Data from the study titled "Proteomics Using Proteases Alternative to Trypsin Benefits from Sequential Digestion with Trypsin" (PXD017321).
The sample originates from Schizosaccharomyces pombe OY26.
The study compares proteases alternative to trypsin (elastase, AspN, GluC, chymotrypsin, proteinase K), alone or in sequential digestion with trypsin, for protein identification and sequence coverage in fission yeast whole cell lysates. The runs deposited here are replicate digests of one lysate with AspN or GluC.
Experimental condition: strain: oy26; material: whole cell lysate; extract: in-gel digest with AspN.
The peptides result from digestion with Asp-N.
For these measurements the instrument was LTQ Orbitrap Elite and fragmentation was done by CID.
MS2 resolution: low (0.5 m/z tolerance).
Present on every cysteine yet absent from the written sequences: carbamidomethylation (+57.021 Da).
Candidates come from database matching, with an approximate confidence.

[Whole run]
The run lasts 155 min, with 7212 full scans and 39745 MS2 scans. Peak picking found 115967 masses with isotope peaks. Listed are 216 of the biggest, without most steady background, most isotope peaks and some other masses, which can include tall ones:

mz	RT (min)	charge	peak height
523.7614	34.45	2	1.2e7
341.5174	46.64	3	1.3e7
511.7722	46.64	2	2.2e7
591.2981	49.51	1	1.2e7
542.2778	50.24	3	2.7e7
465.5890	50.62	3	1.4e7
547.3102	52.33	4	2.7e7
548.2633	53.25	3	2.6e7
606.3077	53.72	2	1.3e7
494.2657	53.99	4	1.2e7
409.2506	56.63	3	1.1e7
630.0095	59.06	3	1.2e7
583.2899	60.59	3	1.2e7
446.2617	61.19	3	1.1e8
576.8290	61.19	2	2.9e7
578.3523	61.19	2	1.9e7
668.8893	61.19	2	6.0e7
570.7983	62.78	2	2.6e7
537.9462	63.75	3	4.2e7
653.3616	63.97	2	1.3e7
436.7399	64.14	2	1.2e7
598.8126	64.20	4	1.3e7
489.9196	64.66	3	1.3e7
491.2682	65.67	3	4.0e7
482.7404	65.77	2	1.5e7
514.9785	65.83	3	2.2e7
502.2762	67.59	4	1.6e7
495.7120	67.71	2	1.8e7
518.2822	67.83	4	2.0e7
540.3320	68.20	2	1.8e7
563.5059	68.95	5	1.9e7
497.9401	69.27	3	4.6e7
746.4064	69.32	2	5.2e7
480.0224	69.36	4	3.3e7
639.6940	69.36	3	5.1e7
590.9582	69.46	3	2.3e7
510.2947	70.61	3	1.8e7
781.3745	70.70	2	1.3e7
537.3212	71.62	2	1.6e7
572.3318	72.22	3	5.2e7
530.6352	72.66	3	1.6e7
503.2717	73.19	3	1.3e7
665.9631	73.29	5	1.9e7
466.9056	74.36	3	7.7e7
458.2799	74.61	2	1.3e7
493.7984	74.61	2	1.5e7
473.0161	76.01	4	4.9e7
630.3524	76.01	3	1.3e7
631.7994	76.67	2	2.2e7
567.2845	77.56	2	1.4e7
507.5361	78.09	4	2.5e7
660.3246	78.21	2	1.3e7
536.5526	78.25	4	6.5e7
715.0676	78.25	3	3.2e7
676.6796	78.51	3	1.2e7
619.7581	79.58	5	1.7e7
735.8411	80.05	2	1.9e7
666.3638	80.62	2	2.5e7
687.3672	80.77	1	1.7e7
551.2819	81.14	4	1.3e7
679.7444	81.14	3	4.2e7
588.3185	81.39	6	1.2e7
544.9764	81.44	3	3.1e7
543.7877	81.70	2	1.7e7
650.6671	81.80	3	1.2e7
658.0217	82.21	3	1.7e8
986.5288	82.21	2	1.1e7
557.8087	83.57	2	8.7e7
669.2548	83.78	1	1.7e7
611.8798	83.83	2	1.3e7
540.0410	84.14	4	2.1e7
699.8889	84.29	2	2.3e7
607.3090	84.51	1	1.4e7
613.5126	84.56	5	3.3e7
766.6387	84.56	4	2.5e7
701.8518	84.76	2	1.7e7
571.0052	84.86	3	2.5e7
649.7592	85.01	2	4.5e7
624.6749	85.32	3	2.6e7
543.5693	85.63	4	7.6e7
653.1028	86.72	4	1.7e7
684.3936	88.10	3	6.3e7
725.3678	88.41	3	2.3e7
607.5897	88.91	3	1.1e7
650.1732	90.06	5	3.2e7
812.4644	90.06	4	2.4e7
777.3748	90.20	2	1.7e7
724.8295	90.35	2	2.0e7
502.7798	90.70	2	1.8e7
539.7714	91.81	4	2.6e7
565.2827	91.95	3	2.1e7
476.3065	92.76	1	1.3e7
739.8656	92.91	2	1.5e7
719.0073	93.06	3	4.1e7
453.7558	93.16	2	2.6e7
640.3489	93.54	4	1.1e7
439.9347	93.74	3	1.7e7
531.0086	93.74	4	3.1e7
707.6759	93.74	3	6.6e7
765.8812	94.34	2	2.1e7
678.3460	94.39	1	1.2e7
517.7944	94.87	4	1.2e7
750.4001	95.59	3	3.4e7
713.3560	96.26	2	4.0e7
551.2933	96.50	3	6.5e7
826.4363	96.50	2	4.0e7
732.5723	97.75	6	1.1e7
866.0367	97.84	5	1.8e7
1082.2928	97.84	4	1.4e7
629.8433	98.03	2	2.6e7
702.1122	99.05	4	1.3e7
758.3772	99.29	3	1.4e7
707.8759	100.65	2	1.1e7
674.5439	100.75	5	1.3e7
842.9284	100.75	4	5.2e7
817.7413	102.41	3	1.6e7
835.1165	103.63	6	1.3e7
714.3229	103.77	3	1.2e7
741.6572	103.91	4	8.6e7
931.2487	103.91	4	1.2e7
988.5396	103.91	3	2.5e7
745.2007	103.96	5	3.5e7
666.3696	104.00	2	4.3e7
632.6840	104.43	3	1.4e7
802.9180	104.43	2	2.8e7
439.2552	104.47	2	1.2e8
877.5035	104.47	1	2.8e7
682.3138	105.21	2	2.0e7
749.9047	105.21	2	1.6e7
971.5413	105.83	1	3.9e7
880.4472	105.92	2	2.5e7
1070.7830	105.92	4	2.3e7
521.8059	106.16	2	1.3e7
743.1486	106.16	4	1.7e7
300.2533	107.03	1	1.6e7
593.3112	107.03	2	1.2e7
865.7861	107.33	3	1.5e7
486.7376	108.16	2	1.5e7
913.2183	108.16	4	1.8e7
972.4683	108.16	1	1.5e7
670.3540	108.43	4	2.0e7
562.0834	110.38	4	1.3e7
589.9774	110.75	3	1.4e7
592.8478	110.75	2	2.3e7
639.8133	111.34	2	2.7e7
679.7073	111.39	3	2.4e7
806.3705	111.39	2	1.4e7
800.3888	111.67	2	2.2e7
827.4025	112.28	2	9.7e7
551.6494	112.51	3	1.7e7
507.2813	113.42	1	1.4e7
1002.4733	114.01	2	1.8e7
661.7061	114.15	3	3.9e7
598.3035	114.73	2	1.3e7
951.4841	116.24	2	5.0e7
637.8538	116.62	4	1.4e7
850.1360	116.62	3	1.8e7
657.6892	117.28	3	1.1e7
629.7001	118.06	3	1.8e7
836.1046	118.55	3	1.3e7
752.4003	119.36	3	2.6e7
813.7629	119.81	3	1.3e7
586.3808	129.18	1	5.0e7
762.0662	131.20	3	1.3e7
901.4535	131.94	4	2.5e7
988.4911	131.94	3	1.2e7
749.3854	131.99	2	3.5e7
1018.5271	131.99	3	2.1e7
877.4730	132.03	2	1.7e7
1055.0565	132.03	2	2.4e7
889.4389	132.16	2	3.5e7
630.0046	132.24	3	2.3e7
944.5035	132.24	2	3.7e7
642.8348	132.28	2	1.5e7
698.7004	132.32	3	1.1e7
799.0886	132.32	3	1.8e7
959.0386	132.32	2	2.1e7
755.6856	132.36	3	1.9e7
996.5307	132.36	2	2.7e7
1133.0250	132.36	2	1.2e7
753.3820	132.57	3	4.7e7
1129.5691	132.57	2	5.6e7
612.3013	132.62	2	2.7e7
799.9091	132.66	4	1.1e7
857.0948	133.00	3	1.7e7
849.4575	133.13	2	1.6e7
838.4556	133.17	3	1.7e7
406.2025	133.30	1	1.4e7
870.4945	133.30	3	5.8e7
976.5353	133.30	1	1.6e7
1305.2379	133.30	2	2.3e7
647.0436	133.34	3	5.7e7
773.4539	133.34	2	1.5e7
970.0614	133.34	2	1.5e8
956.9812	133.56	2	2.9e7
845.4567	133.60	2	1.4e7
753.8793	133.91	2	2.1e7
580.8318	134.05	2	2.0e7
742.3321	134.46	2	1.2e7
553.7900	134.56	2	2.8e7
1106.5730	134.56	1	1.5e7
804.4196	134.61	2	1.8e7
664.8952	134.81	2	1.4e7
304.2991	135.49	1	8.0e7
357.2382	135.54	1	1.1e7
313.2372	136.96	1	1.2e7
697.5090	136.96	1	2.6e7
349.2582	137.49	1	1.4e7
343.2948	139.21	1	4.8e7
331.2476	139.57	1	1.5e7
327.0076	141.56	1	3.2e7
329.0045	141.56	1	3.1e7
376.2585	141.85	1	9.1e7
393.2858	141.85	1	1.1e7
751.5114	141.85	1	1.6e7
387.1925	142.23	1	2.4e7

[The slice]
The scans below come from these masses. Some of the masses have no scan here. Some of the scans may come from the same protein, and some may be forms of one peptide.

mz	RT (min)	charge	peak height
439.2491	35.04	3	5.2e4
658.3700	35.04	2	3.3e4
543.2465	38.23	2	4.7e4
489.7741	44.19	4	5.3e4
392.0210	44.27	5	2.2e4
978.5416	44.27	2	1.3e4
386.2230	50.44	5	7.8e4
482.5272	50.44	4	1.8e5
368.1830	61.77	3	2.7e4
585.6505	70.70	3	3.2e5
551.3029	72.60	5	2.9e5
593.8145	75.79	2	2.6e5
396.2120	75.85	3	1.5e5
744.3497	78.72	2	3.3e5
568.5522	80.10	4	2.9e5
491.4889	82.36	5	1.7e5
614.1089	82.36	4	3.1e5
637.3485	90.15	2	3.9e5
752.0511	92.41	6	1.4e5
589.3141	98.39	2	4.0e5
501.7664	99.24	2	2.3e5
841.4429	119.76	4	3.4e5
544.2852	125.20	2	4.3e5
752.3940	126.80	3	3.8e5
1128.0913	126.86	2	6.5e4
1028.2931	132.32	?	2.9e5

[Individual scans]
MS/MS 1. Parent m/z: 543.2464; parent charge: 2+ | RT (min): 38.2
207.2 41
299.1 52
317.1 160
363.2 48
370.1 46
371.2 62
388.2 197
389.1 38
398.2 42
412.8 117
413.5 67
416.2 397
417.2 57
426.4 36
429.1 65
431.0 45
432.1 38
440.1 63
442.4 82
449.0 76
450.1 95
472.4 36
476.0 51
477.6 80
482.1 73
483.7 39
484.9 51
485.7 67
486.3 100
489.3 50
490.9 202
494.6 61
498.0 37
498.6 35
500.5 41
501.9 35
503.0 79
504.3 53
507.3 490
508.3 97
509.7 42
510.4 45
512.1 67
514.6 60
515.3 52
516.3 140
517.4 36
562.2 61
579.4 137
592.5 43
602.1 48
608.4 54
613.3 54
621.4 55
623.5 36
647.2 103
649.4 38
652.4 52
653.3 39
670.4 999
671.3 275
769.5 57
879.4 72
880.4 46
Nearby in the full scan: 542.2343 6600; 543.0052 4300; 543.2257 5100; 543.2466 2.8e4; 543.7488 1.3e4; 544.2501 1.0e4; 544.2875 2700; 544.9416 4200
Top candidate: DSNVYGSRTS
Confidence in the match: 0.99
Lower-ranked matches: none found
Protein: Probable coatomer subunit beta' (sec27, O42937)
Matched peaks: y6 = 670.4; y5 = 507.3; b4 = 416.2; y6 13C = 671.3; b9(2+) = 490.9; a4 = 388.2; b3 = 317.1; b5 = 579.4; y5 13C = 508.3; y4 = 450.1; y8(2+) = 442.4; b8 = 879.4; b5-NH3 = 562.2; y7 = 769.5; b4 13C = 417.2; b3-H2O = 299.1; y6-H2O = 652.4; y5-H2O = 489.3; y3 = 363.2; b8 13C = 880.4; b4-H2O = 398.2; y2 = 207.2

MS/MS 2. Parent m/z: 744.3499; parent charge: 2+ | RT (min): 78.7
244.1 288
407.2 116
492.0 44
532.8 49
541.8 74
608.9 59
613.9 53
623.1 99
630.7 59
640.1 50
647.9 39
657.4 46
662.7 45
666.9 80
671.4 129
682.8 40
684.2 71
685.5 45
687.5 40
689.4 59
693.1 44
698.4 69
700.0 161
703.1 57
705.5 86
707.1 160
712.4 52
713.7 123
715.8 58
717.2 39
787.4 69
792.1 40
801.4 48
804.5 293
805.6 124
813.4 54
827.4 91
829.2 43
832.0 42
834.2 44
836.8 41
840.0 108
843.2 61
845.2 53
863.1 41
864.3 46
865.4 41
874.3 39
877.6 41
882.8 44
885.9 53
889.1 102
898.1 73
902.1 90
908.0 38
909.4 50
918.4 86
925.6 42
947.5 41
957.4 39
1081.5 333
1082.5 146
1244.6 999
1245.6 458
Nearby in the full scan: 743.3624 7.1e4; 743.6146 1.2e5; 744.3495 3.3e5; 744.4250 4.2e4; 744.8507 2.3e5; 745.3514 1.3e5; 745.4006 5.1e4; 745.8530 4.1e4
Top candidate: DRGVNYVNYYPAG
Confidence in the match: 0.99
Lower-ranked matches: none found
Protein: Probable coatomer subunit beta' (sec27, O42937)
Matched peaks: b10 = 1244.6; b10 13C = 1245.6; b9 = 1081.5; b7 = 804.5; y3 or a2 = 244.1; b12(2+) = 707.1; b9 13C = 1082.5; b11(2+) = 671.4; b7 13C = 805.6; y4 = 407.2; b10(2+) = 623.1; b8 = 918.4; b6 = 705.5; y6 = 684.2; b7-NH3 = 787.4

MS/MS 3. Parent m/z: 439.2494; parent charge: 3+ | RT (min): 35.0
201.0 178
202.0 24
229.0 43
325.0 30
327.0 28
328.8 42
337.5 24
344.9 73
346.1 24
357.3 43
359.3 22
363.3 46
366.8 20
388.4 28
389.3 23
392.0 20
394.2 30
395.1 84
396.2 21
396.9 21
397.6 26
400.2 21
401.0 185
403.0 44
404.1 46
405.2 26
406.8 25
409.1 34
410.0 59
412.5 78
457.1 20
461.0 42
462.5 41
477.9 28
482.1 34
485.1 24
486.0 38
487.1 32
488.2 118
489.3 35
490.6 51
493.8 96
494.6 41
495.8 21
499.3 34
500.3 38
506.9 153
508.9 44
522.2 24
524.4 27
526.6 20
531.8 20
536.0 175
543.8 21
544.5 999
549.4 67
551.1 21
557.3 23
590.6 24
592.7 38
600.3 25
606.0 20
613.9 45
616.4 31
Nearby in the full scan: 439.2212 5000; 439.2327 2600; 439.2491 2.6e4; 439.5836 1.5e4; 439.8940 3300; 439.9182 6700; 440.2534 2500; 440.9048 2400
Top candidate: DLTKNQKERIA
Confidence in the match: 0.99
Lower-ranked matches: none found
Protein: Probable coatomer subunit beta' (sec27, O42937)
Matched peaks: y9(2+) = 544.5; y10(3+) = 401.0; a2 = 201.0; y4 = 488.2; y8(2+) = 493.8; y10-H2O(3+) = 395.1; y4 13C = 489.3; y5 = 616.4; y3 = 359.3

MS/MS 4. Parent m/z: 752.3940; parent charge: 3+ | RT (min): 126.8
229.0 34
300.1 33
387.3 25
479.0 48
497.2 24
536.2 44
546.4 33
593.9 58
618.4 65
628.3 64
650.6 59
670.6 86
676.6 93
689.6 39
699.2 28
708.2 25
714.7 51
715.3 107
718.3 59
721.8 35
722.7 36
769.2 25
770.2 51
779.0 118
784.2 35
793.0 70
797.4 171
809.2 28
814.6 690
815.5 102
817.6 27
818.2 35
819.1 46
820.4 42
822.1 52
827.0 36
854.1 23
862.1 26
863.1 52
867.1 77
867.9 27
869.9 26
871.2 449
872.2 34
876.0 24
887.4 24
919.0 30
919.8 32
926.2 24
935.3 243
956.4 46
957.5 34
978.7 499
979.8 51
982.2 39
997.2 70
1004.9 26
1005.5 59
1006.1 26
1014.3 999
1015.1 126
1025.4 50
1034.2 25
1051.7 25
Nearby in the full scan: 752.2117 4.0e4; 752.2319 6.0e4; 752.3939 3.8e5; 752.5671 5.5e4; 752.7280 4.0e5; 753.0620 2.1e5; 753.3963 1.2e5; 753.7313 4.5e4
Top candidate: DIASQIAQELDDPLKWRSLG
Confidence in the match: 0.99
Lower-ranked matches: none found
Protein: Probable coatomer subunit beta' (sec27, O42937)
Matched peaks: y18(2+) = 1014.3; y14(2+) = 814.6; y17(2+) = 978.7; y15(2+) = 871.2; y16(2+) = 935.3; y13(2+) = 779.0; y12(2+) = 715.3; y18(3+) = 676.6; y18-H2O(3+) = 670.6; y5 = 618.4; b6 = 628.3; y10(2+) = 593.9; b2 = 229.0; b3 = 300.1; b4 = 387.3; b5-H2O = 497.2

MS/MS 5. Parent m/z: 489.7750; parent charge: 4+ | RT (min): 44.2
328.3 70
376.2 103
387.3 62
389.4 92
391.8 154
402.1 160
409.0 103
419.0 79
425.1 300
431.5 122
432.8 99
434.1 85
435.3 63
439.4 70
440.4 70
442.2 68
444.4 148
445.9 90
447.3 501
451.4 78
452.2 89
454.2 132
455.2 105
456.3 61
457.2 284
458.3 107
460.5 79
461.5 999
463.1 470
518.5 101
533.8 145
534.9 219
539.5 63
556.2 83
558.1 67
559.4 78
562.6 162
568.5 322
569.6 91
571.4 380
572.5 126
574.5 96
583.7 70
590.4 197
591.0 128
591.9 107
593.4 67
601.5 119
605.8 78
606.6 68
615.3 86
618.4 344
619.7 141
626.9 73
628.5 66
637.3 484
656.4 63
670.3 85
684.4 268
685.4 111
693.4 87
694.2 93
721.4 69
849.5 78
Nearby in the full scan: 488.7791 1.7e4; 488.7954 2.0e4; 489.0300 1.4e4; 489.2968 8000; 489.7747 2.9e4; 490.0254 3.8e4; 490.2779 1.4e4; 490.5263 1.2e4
Top candidate: DRSIVIHKNFKESNRL
Confidence in the match: 0.99
Lower-ranked matches: none found
Protein: Probable coatomer subunit beta' (sec27, O42937)
Matched peaks: b11(3+) or y7(2+) = 447.3; y10(2+) = 637.3; y11(3+) = 463.1; b5 = 571.4; y5 = 618.4; y9(2+) = 568.5; b6 = 684.4; y3 = 402.1; b4-H2O = 454.2; b5 13C = 572.5; b6 13C = 685.4; y11(2+) = 693.4; b10(2+) = 605.8

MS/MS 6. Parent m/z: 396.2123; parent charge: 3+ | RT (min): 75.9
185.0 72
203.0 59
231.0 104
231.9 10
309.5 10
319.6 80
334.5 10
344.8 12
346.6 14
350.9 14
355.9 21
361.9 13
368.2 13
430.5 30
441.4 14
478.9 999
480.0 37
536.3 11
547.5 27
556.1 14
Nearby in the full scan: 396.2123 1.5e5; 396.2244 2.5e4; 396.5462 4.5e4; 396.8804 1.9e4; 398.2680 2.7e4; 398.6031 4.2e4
Top candidate: DDPLKWRSLG
Confidence in the match: 0.99
Lower-ranked matches: none found
Protein: Probable coatomer subunit beta' (sec27, O42937)
Matched peaks: y8(2+) = 478.9; b2 = 231.0; y8(3+) = 319.6; a2 = 203.0; y7(2+) = 430.5; b9-H2O(2+) = 547.5

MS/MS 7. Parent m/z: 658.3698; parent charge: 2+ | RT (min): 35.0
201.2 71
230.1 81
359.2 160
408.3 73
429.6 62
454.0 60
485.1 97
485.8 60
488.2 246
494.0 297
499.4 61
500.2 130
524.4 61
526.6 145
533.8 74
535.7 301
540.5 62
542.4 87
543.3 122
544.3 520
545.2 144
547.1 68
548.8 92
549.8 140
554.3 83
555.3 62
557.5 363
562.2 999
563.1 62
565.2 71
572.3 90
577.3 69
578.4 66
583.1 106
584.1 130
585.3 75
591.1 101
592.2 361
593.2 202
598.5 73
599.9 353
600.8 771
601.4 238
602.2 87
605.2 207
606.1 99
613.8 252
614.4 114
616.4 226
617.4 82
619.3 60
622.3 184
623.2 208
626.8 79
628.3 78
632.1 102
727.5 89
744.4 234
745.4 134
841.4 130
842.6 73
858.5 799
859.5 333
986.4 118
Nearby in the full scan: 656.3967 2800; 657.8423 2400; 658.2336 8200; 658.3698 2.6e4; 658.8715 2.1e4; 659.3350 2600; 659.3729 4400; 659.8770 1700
Same neutral mass as scan 3, in a different charge state and at about the same time. The peaks in common include that scan's y3, y4, y5, y8(2+) and y9(2+).
Top candidate: DLTKNQKERIA
Confidence in the match: 0.99
Lower-ranked matches: none found
Protein: Probable coatomer subunit beta' (sec27, O42937)
Matched peaks: y7 = 858.5; y10(2+) = 600.8; y9(2+) = 544.3; b9(2+) = 557.5; y7 13C = 859.5; y8(2+) = 494.0; b10(2+) = 613.8; y4 = 488.2; y6 = 744.4; y5 = 616.4; y3 = 359.2; y6 13C = 745.4; y7-NH3 = 841.4; y8 = 986.4; b5 = 572.3; b5-H2O = 554.3; y5 13C = 617.4; y7-NH3 13C = 842.6; a2 = 201.2

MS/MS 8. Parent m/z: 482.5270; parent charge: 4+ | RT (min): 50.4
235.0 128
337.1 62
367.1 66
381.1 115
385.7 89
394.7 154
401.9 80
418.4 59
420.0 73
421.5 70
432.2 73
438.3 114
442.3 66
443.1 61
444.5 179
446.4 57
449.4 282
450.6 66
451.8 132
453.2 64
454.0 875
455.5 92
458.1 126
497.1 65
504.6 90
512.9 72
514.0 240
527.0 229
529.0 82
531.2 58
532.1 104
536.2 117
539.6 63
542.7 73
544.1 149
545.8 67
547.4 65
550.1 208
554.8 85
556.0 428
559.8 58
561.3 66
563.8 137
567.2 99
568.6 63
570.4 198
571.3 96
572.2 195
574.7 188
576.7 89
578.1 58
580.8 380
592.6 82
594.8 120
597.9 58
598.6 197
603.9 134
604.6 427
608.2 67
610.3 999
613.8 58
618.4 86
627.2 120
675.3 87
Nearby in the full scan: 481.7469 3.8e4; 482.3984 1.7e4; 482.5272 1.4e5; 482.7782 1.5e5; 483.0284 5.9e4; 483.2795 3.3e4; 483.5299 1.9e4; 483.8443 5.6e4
Top candidate: DFQRKLLSHTERVKAV
Confidence in the match: 0.99
Lower-ranked matches: none found
Protein: Probable coatomer subunit beta' (sec27, O42937)
Matched peaks: y14(3+) = 556.0; b14(3+) = 580.8; y9(2+) = 514.0; y10(2+) = 570.4; y5 = 572.2; y11(2+) = 627.2; b5 = 675.3; b4 = 547.4; b10(2+) = 613.8

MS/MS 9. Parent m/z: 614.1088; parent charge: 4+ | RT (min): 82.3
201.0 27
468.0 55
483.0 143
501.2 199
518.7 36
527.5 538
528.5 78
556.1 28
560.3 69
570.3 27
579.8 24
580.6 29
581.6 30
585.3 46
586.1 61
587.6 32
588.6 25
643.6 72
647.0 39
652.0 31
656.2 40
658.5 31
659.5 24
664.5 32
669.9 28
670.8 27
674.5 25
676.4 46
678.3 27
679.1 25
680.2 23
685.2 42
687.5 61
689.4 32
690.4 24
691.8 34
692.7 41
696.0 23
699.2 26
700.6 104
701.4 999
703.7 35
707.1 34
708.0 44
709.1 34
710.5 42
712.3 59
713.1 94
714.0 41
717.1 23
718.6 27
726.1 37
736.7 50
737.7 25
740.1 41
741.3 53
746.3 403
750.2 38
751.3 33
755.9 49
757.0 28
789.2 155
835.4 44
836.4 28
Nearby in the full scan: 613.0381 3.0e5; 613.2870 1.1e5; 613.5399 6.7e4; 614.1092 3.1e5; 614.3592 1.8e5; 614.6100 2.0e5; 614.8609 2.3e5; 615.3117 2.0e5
Top candidate: DDRIGKPYIKVDPKKVIGIVEA
Confidence in the match: 0.99
Lower-ranked matches: none found
Protein: Acetyl-CoA hydrolase (ach1, Q9UUJ9)
Matched peaks: b12(2+) = 701.4; y10(2+) = 527.5; b21(3+) = 789.2; b4-NH3 = 483.0; b19(3+) = 713.1

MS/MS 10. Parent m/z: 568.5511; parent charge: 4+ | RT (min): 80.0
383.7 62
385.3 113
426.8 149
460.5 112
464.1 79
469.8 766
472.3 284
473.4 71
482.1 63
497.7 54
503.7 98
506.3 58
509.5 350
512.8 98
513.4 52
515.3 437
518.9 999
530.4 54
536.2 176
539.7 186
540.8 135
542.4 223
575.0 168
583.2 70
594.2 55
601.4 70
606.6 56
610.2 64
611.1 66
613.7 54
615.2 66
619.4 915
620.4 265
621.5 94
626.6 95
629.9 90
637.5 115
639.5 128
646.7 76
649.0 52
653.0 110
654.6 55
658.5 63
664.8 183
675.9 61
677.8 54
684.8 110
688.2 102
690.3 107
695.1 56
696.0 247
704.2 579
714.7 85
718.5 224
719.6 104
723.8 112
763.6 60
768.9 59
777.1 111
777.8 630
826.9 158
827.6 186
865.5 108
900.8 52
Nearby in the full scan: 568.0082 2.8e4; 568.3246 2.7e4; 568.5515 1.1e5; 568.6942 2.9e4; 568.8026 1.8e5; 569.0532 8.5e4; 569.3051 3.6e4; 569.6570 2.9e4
Top candidate: DAEKARLGGIHEEFVFSPRL
Confidence in the match: 0.99
Lower-ranked matches: none found
Protein: Aspartyl aminopeptidase 1 (ape4, O36014)
Matched peaks: b14(3+) = 518.9; y5 = 619.4; b13(3+) = 469.8; b14(2+) = 777.8; b13(2+) = 704.2; b5 = 515.3; y4 = 472.3; y5 13C = 620.4; y6 = 718.5; b11(2+) = 575.0; b15(2+) = 826.9; b12(2+) = 639.5; y3 = 385.3; y7 = 865.5; y6 13C = 719.6; y4 13C = 473.4; y5-H2O = 601.4; b10(2+) = 506.3

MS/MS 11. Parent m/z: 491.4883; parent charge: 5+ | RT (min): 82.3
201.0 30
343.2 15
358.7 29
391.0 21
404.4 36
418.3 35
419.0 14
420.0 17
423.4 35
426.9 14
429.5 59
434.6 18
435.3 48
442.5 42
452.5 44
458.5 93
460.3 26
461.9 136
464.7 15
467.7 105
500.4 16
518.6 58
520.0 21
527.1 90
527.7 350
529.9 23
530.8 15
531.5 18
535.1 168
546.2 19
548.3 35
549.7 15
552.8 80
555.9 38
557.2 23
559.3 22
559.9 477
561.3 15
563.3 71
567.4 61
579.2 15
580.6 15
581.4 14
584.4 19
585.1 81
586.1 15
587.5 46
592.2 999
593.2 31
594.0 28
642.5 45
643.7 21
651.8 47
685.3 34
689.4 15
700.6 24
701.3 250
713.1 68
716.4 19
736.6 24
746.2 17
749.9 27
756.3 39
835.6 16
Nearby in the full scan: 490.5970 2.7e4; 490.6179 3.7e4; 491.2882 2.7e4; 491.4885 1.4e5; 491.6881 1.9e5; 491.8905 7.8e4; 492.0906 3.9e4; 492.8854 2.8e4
Top candidate: DDRIGKPYIKVDPKKVIGIVEA
Confidence in the match: 0.90
Lower-ranked matches: none found
Protein: Acetyl-CoA hydrolase (ach1, Q9UUJ9)
Matched peaks: y10(2+) = 527.7; b12(2+) = 701.3; b12-H2O(3+) or b12-NH3(3+) = 461.9; b12(3+) = 467.7; y11(2+) = 585.1; b6 = 685.3; b5 = 557.2

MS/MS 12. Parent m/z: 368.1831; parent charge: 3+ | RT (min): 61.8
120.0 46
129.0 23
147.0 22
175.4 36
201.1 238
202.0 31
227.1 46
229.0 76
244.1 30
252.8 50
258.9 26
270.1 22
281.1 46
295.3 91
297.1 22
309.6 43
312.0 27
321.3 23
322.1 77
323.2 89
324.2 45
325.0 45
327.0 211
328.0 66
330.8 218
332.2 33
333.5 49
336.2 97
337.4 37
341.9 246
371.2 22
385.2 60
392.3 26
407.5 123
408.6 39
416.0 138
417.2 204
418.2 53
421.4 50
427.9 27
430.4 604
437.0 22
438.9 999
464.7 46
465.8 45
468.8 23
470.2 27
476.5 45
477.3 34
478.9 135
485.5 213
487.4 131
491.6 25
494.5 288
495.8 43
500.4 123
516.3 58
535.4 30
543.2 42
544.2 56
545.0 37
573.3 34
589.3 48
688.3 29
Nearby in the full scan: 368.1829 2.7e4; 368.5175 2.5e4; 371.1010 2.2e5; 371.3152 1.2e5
Top candidate: no peptide assigned

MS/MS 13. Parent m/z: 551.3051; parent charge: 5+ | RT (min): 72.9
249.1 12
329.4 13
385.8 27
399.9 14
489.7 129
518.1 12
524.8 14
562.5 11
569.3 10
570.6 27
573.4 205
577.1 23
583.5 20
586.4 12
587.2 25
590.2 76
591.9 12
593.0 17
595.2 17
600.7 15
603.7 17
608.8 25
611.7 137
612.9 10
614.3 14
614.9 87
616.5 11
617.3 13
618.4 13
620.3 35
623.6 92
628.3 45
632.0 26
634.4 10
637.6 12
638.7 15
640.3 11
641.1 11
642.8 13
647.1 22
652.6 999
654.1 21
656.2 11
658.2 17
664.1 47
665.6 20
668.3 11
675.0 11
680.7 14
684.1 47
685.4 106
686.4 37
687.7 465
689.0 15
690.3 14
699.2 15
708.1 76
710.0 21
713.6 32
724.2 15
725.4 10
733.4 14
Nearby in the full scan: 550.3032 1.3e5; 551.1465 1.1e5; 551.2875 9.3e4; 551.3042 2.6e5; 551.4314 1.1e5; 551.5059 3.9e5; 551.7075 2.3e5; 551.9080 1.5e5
Top candidate: DEVKNVLPEWKVDLTKNQKERIA
Confidence in the match: 0.99
Lower-ranked matches: none found
Protein: Probable coatomer subunit beta' (sec27, O42937)
Matched peaks: y16(3+) = 652.6; b6 = 685.4; y12(2+) = 708.1; b6 13C = 686.4

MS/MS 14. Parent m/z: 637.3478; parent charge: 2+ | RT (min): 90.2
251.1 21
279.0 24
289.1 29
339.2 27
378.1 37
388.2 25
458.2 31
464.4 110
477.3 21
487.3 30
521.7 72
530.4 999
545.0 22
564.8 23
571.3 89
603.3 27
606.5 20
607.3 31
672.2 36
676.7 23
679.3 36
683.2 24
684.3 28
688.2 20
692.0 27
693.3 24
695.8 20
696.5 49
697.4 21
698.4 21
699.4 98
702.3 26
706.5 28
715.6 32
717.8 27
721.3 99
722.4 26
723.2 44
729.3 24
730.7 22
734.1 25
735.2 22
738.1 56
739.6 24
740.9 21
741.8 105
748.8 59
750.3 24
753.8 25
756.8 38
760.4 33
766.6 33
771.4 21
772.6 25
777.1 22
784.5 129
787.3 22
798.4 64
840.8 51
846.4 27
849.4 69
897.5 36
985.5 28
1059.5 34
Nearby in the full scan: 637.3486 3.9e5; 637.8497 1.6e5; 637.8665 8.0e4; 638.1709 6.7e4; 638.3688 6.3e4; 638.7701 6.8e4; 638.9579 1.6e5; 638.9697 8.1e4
Top candidate: DVPIQSFVVRN
Confidence in the match: 0.99
Lower-ranked matches: none found
Protein: Aspartyl aminopeptidase 1 (ape4, O36014)
Matched peaks: y9(2+) = 530.4; y6 = 721.3; y7 = 849.4; y9 = 1059.5; y4 = 487.3; y2 = 289.1; b9 = 985.5; y6 13C = 722.4; y3 = 388.2; b7 = 787.3

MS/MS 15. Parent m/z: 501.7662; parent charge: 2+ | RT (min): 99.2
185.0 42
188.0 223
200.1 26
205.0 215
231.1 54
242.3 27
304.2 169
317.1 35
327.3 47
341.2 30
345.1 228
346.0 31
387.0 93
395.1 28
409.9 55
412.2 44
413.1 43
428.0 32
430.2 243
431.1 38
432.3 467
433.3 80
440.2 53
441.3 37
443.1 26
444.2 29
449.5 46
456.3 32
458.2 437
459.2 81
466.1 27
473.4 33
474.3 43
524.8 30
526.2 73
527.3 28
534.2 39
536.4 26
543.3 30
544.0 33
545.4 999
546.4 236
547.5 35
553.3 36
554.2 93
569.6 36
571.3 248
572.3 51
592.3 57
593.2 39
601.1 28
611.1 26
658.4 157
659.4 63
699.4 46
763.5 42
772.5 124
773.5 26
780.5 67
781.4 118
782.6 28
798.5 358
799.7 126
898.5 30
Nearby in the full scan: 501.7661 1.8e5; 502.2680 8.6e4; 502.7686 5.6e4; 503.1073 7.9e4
Top candidate: DDNLIKVW
Confidence in the match: 0.99
Lower-ranked matches: none found
Protein: Probable coatomer subunit beta' (sec27, O42937)
Matched peaks: y4 = 545.4; y3 = 432.3; b4 = 458.2; b7 = 798.5; b5 = 571.3; a4 = 430.2; y4 13C = 546.4; b3 = 345.1; y1 = 205.0; y2 = 304.2; y5 = 658.4; y6 = 772.5; b7-NH3 = 781.4; b5-NH3 = 554.2; y6(2+) = 387.0; b4 13C = 459.2; y3 13C = 433.3; b7-H2O = 780.5; y5 13C = 659.4; b2 = 231.1; b4-H2O = 440.2; b5 13C = 572.3; b6 = 699.4; b5-H2O = 553.3; a3 = 317.1; a5 = 543.3; b7-NH3 13C = 782.6; y6 13C = 773.5

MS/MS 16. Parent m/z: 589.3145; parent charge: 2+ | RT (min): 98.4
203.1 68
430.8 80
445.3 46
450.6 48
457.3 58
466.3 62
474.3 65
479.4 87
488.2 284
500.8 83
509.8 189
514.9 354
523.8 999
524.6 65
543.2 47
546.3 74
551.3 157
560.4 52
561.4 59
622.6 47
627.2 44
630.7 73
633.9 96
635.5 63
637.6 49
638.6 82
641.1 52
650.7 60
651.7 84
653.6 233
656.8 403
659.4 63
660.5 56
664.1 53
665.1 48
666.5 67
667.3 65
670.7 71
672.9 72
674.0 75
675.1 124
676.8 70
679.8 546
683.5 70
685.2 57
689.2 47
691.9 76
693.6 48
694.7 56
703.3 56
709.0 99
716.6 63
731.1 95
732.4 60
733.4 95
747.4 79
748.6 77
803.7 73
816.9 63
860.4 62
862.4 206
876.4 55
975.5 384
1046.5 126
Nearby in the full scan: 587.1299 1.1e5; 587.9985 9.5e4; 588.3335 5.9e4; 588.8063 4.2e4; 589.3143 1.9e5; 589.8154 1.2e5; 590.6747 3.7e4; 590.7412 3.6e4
Top candidate: DSVQRFELAL
Confidence in the match: 0.99
Lower-ranked matches: none found
Protein: Probable coatomer subunit beta' (sec27, O42937)
Matched peaks: b9(2+) = 523.8; y8 or b8 = 975.5; b9-H2O(2+) = 514.9; y8(2+) or b8(2+) = 488.2; b7 = 862.4; b9 = 1046.5; b6 = 733.4; y8-H2O(2+) or b8-H2O(2+) = 479.4; y7 = 876.4; y4 = 445.3

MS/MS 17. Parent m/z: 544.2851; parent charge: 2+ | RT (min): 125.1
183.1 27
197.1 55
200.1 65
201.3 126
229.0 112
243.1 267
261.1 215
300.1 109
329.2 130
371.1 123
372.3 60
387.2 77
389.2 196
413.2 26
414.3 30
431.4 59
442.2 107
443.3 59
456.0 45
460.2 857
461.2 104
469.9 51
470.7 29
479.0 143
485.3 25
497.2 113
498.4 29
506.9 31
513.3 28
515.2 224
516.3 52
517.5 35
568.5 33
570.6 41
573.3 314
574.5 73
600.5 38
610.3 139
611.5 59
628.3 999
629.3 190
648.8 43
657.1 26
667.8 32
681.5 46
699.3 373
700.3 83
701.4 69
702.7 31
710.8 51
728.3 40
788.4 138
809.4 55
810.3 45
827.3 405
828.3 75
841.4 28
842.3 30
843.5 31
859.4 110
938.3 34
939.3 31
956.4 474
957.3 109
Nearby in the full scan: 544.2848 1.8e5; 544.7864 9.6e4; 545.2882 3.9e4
Compared with scan 4, this peptide measures about 1167.60 Da lighter. The peaks in common include that scan's b2, b3, b4 and b6.
Top candidate: DIASQIAQEL
Confidence in the match: 0.99
Lower-ranked matches: none found
Protein: Probable coatomer subunit beta' (sec27, O42937)
Matched peaks: b6 = 628.3; y4 = 460.2; b9 = 956.4; b8 = 827.3; b7 = 699.3; y5 = 573.3; y2-H2O = 243.1; b5 = 515.2; y2 = 261.1; y3 = 389.2; b6 13C = 629.3; b6-H2O = 610.3; y7 = 788.4; y3-H2O = 371.1; b5-H2O = 497.2; b2 = 229.0; y8 = 859.4; b3 = 300.1; b9 13C = 957.3; y4-H2O = 442.2; y4 13C = 461.2; b7 13C = 700.3; b4 = 387.2; b8 13C = 828.3; y5 13C = 574.5; b6-H2O 13C = 611.5; b8-H2O = 809.4; b5 13C = 516.3; b9-H2O = 938.3; y8-NH3 = 842.3; b5-H2O 13C = 498.4; y8-H2O = 841.4

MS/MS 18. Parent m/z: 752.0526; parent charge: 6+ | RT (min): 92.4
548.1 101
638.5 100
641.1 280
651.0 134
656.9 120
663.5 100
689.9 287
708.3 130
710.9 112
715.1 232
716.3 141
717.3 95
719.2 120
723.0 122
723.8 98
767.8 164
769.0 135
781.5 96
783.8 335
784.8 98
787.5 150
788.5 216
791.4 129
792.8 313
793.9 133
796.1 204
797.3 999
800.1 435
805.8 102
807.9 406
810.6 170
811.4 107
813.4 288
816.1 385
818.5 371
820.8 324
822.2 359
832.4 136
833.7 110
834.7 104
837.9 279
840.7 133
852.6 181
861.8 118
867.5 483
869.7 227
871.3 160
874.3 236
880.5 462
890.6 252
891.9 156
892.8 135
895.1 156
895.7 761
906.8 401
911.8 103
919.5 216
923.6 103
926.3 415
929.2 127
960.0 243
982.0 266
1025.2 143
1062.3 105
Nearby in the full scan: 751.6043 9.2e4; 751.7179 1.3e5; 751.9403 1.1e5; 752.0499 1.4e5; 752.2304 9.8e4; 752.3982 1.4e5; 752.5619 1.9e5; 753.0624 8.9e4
Top candidate: unidentified

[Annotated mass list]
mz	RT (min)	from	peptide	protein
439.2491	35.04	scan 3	DLTKNQKERIA	sec27
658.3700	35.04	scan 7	DLTKNQKERIA	sec27
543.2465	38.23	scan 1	DSNVYGSRTS	sec27
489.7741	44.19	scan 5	DRSIVIHKNFKESNRL	sec27
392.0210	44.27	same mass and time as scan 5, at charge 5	DRSIVIHKNFKESNRL	sec27
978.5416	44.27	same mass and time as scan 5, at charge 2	DRSIVIHKNFKESNRL	sec27
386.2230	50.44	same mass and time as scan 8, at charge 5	DFQRKLLSHTERVKAV	sec27
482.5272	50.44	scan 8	DFQRKLLSHTERVKAV	sec27
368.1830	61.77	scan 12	unlabelled	-
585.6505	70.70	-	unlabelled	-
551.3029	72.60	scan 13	DEVKNVLPEWKVDLTKNQKERIA	sec27
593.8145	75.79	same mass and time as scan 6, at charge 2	DDPLKWRSLG	sec27
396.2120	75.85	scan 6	DDPLKWRSLG	sec27
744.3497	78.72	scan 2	DRGVNYVNYYPAG	sec27
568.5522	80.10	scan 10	DAEKARLGGIHEEFVFSPRL	ape4
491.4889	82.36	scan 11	DDRIGKPYIKVDPKKVIGIVEA	ach1
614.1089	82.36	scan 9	DDRIGKPYIKVDPKKVIGIVEA	ach1
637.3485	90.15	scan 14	DVPIQSFVVRN	ape4
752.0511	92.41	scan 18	unlabelled	-
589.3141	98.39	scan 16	DSVQRFELAL	sec27
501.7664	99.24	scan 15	DDNLIKVW	sec27
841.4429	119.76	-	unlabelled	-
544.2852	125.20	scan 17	DIASQIAQEL	sec27
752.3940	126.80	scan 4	DIASQIAQELDDPLKWRSLG	sec27
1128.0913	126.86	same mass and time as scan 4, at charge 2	DIASQIAQELDDPLKWRSLG	sec27
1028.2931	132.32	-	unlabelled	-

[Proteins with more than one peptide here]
- Scans 1, 2, 3, 4, 5, 6, 7, 8, 13, 15, 16 and 17: 11 peptides of Probable coatomer subunit beta' (sec27, O42937). These scans cover residues 5-20, 184-196, 206-213, 399-424, 640-649, 655-674 and 764-786 of its 796 residues.
- Scans 10 and 14: 2 peptides of Aspartyl aminopeptidase 1 (ape4, O36014). These scans cover residues 242-261 and 396-406 of its 473 residues.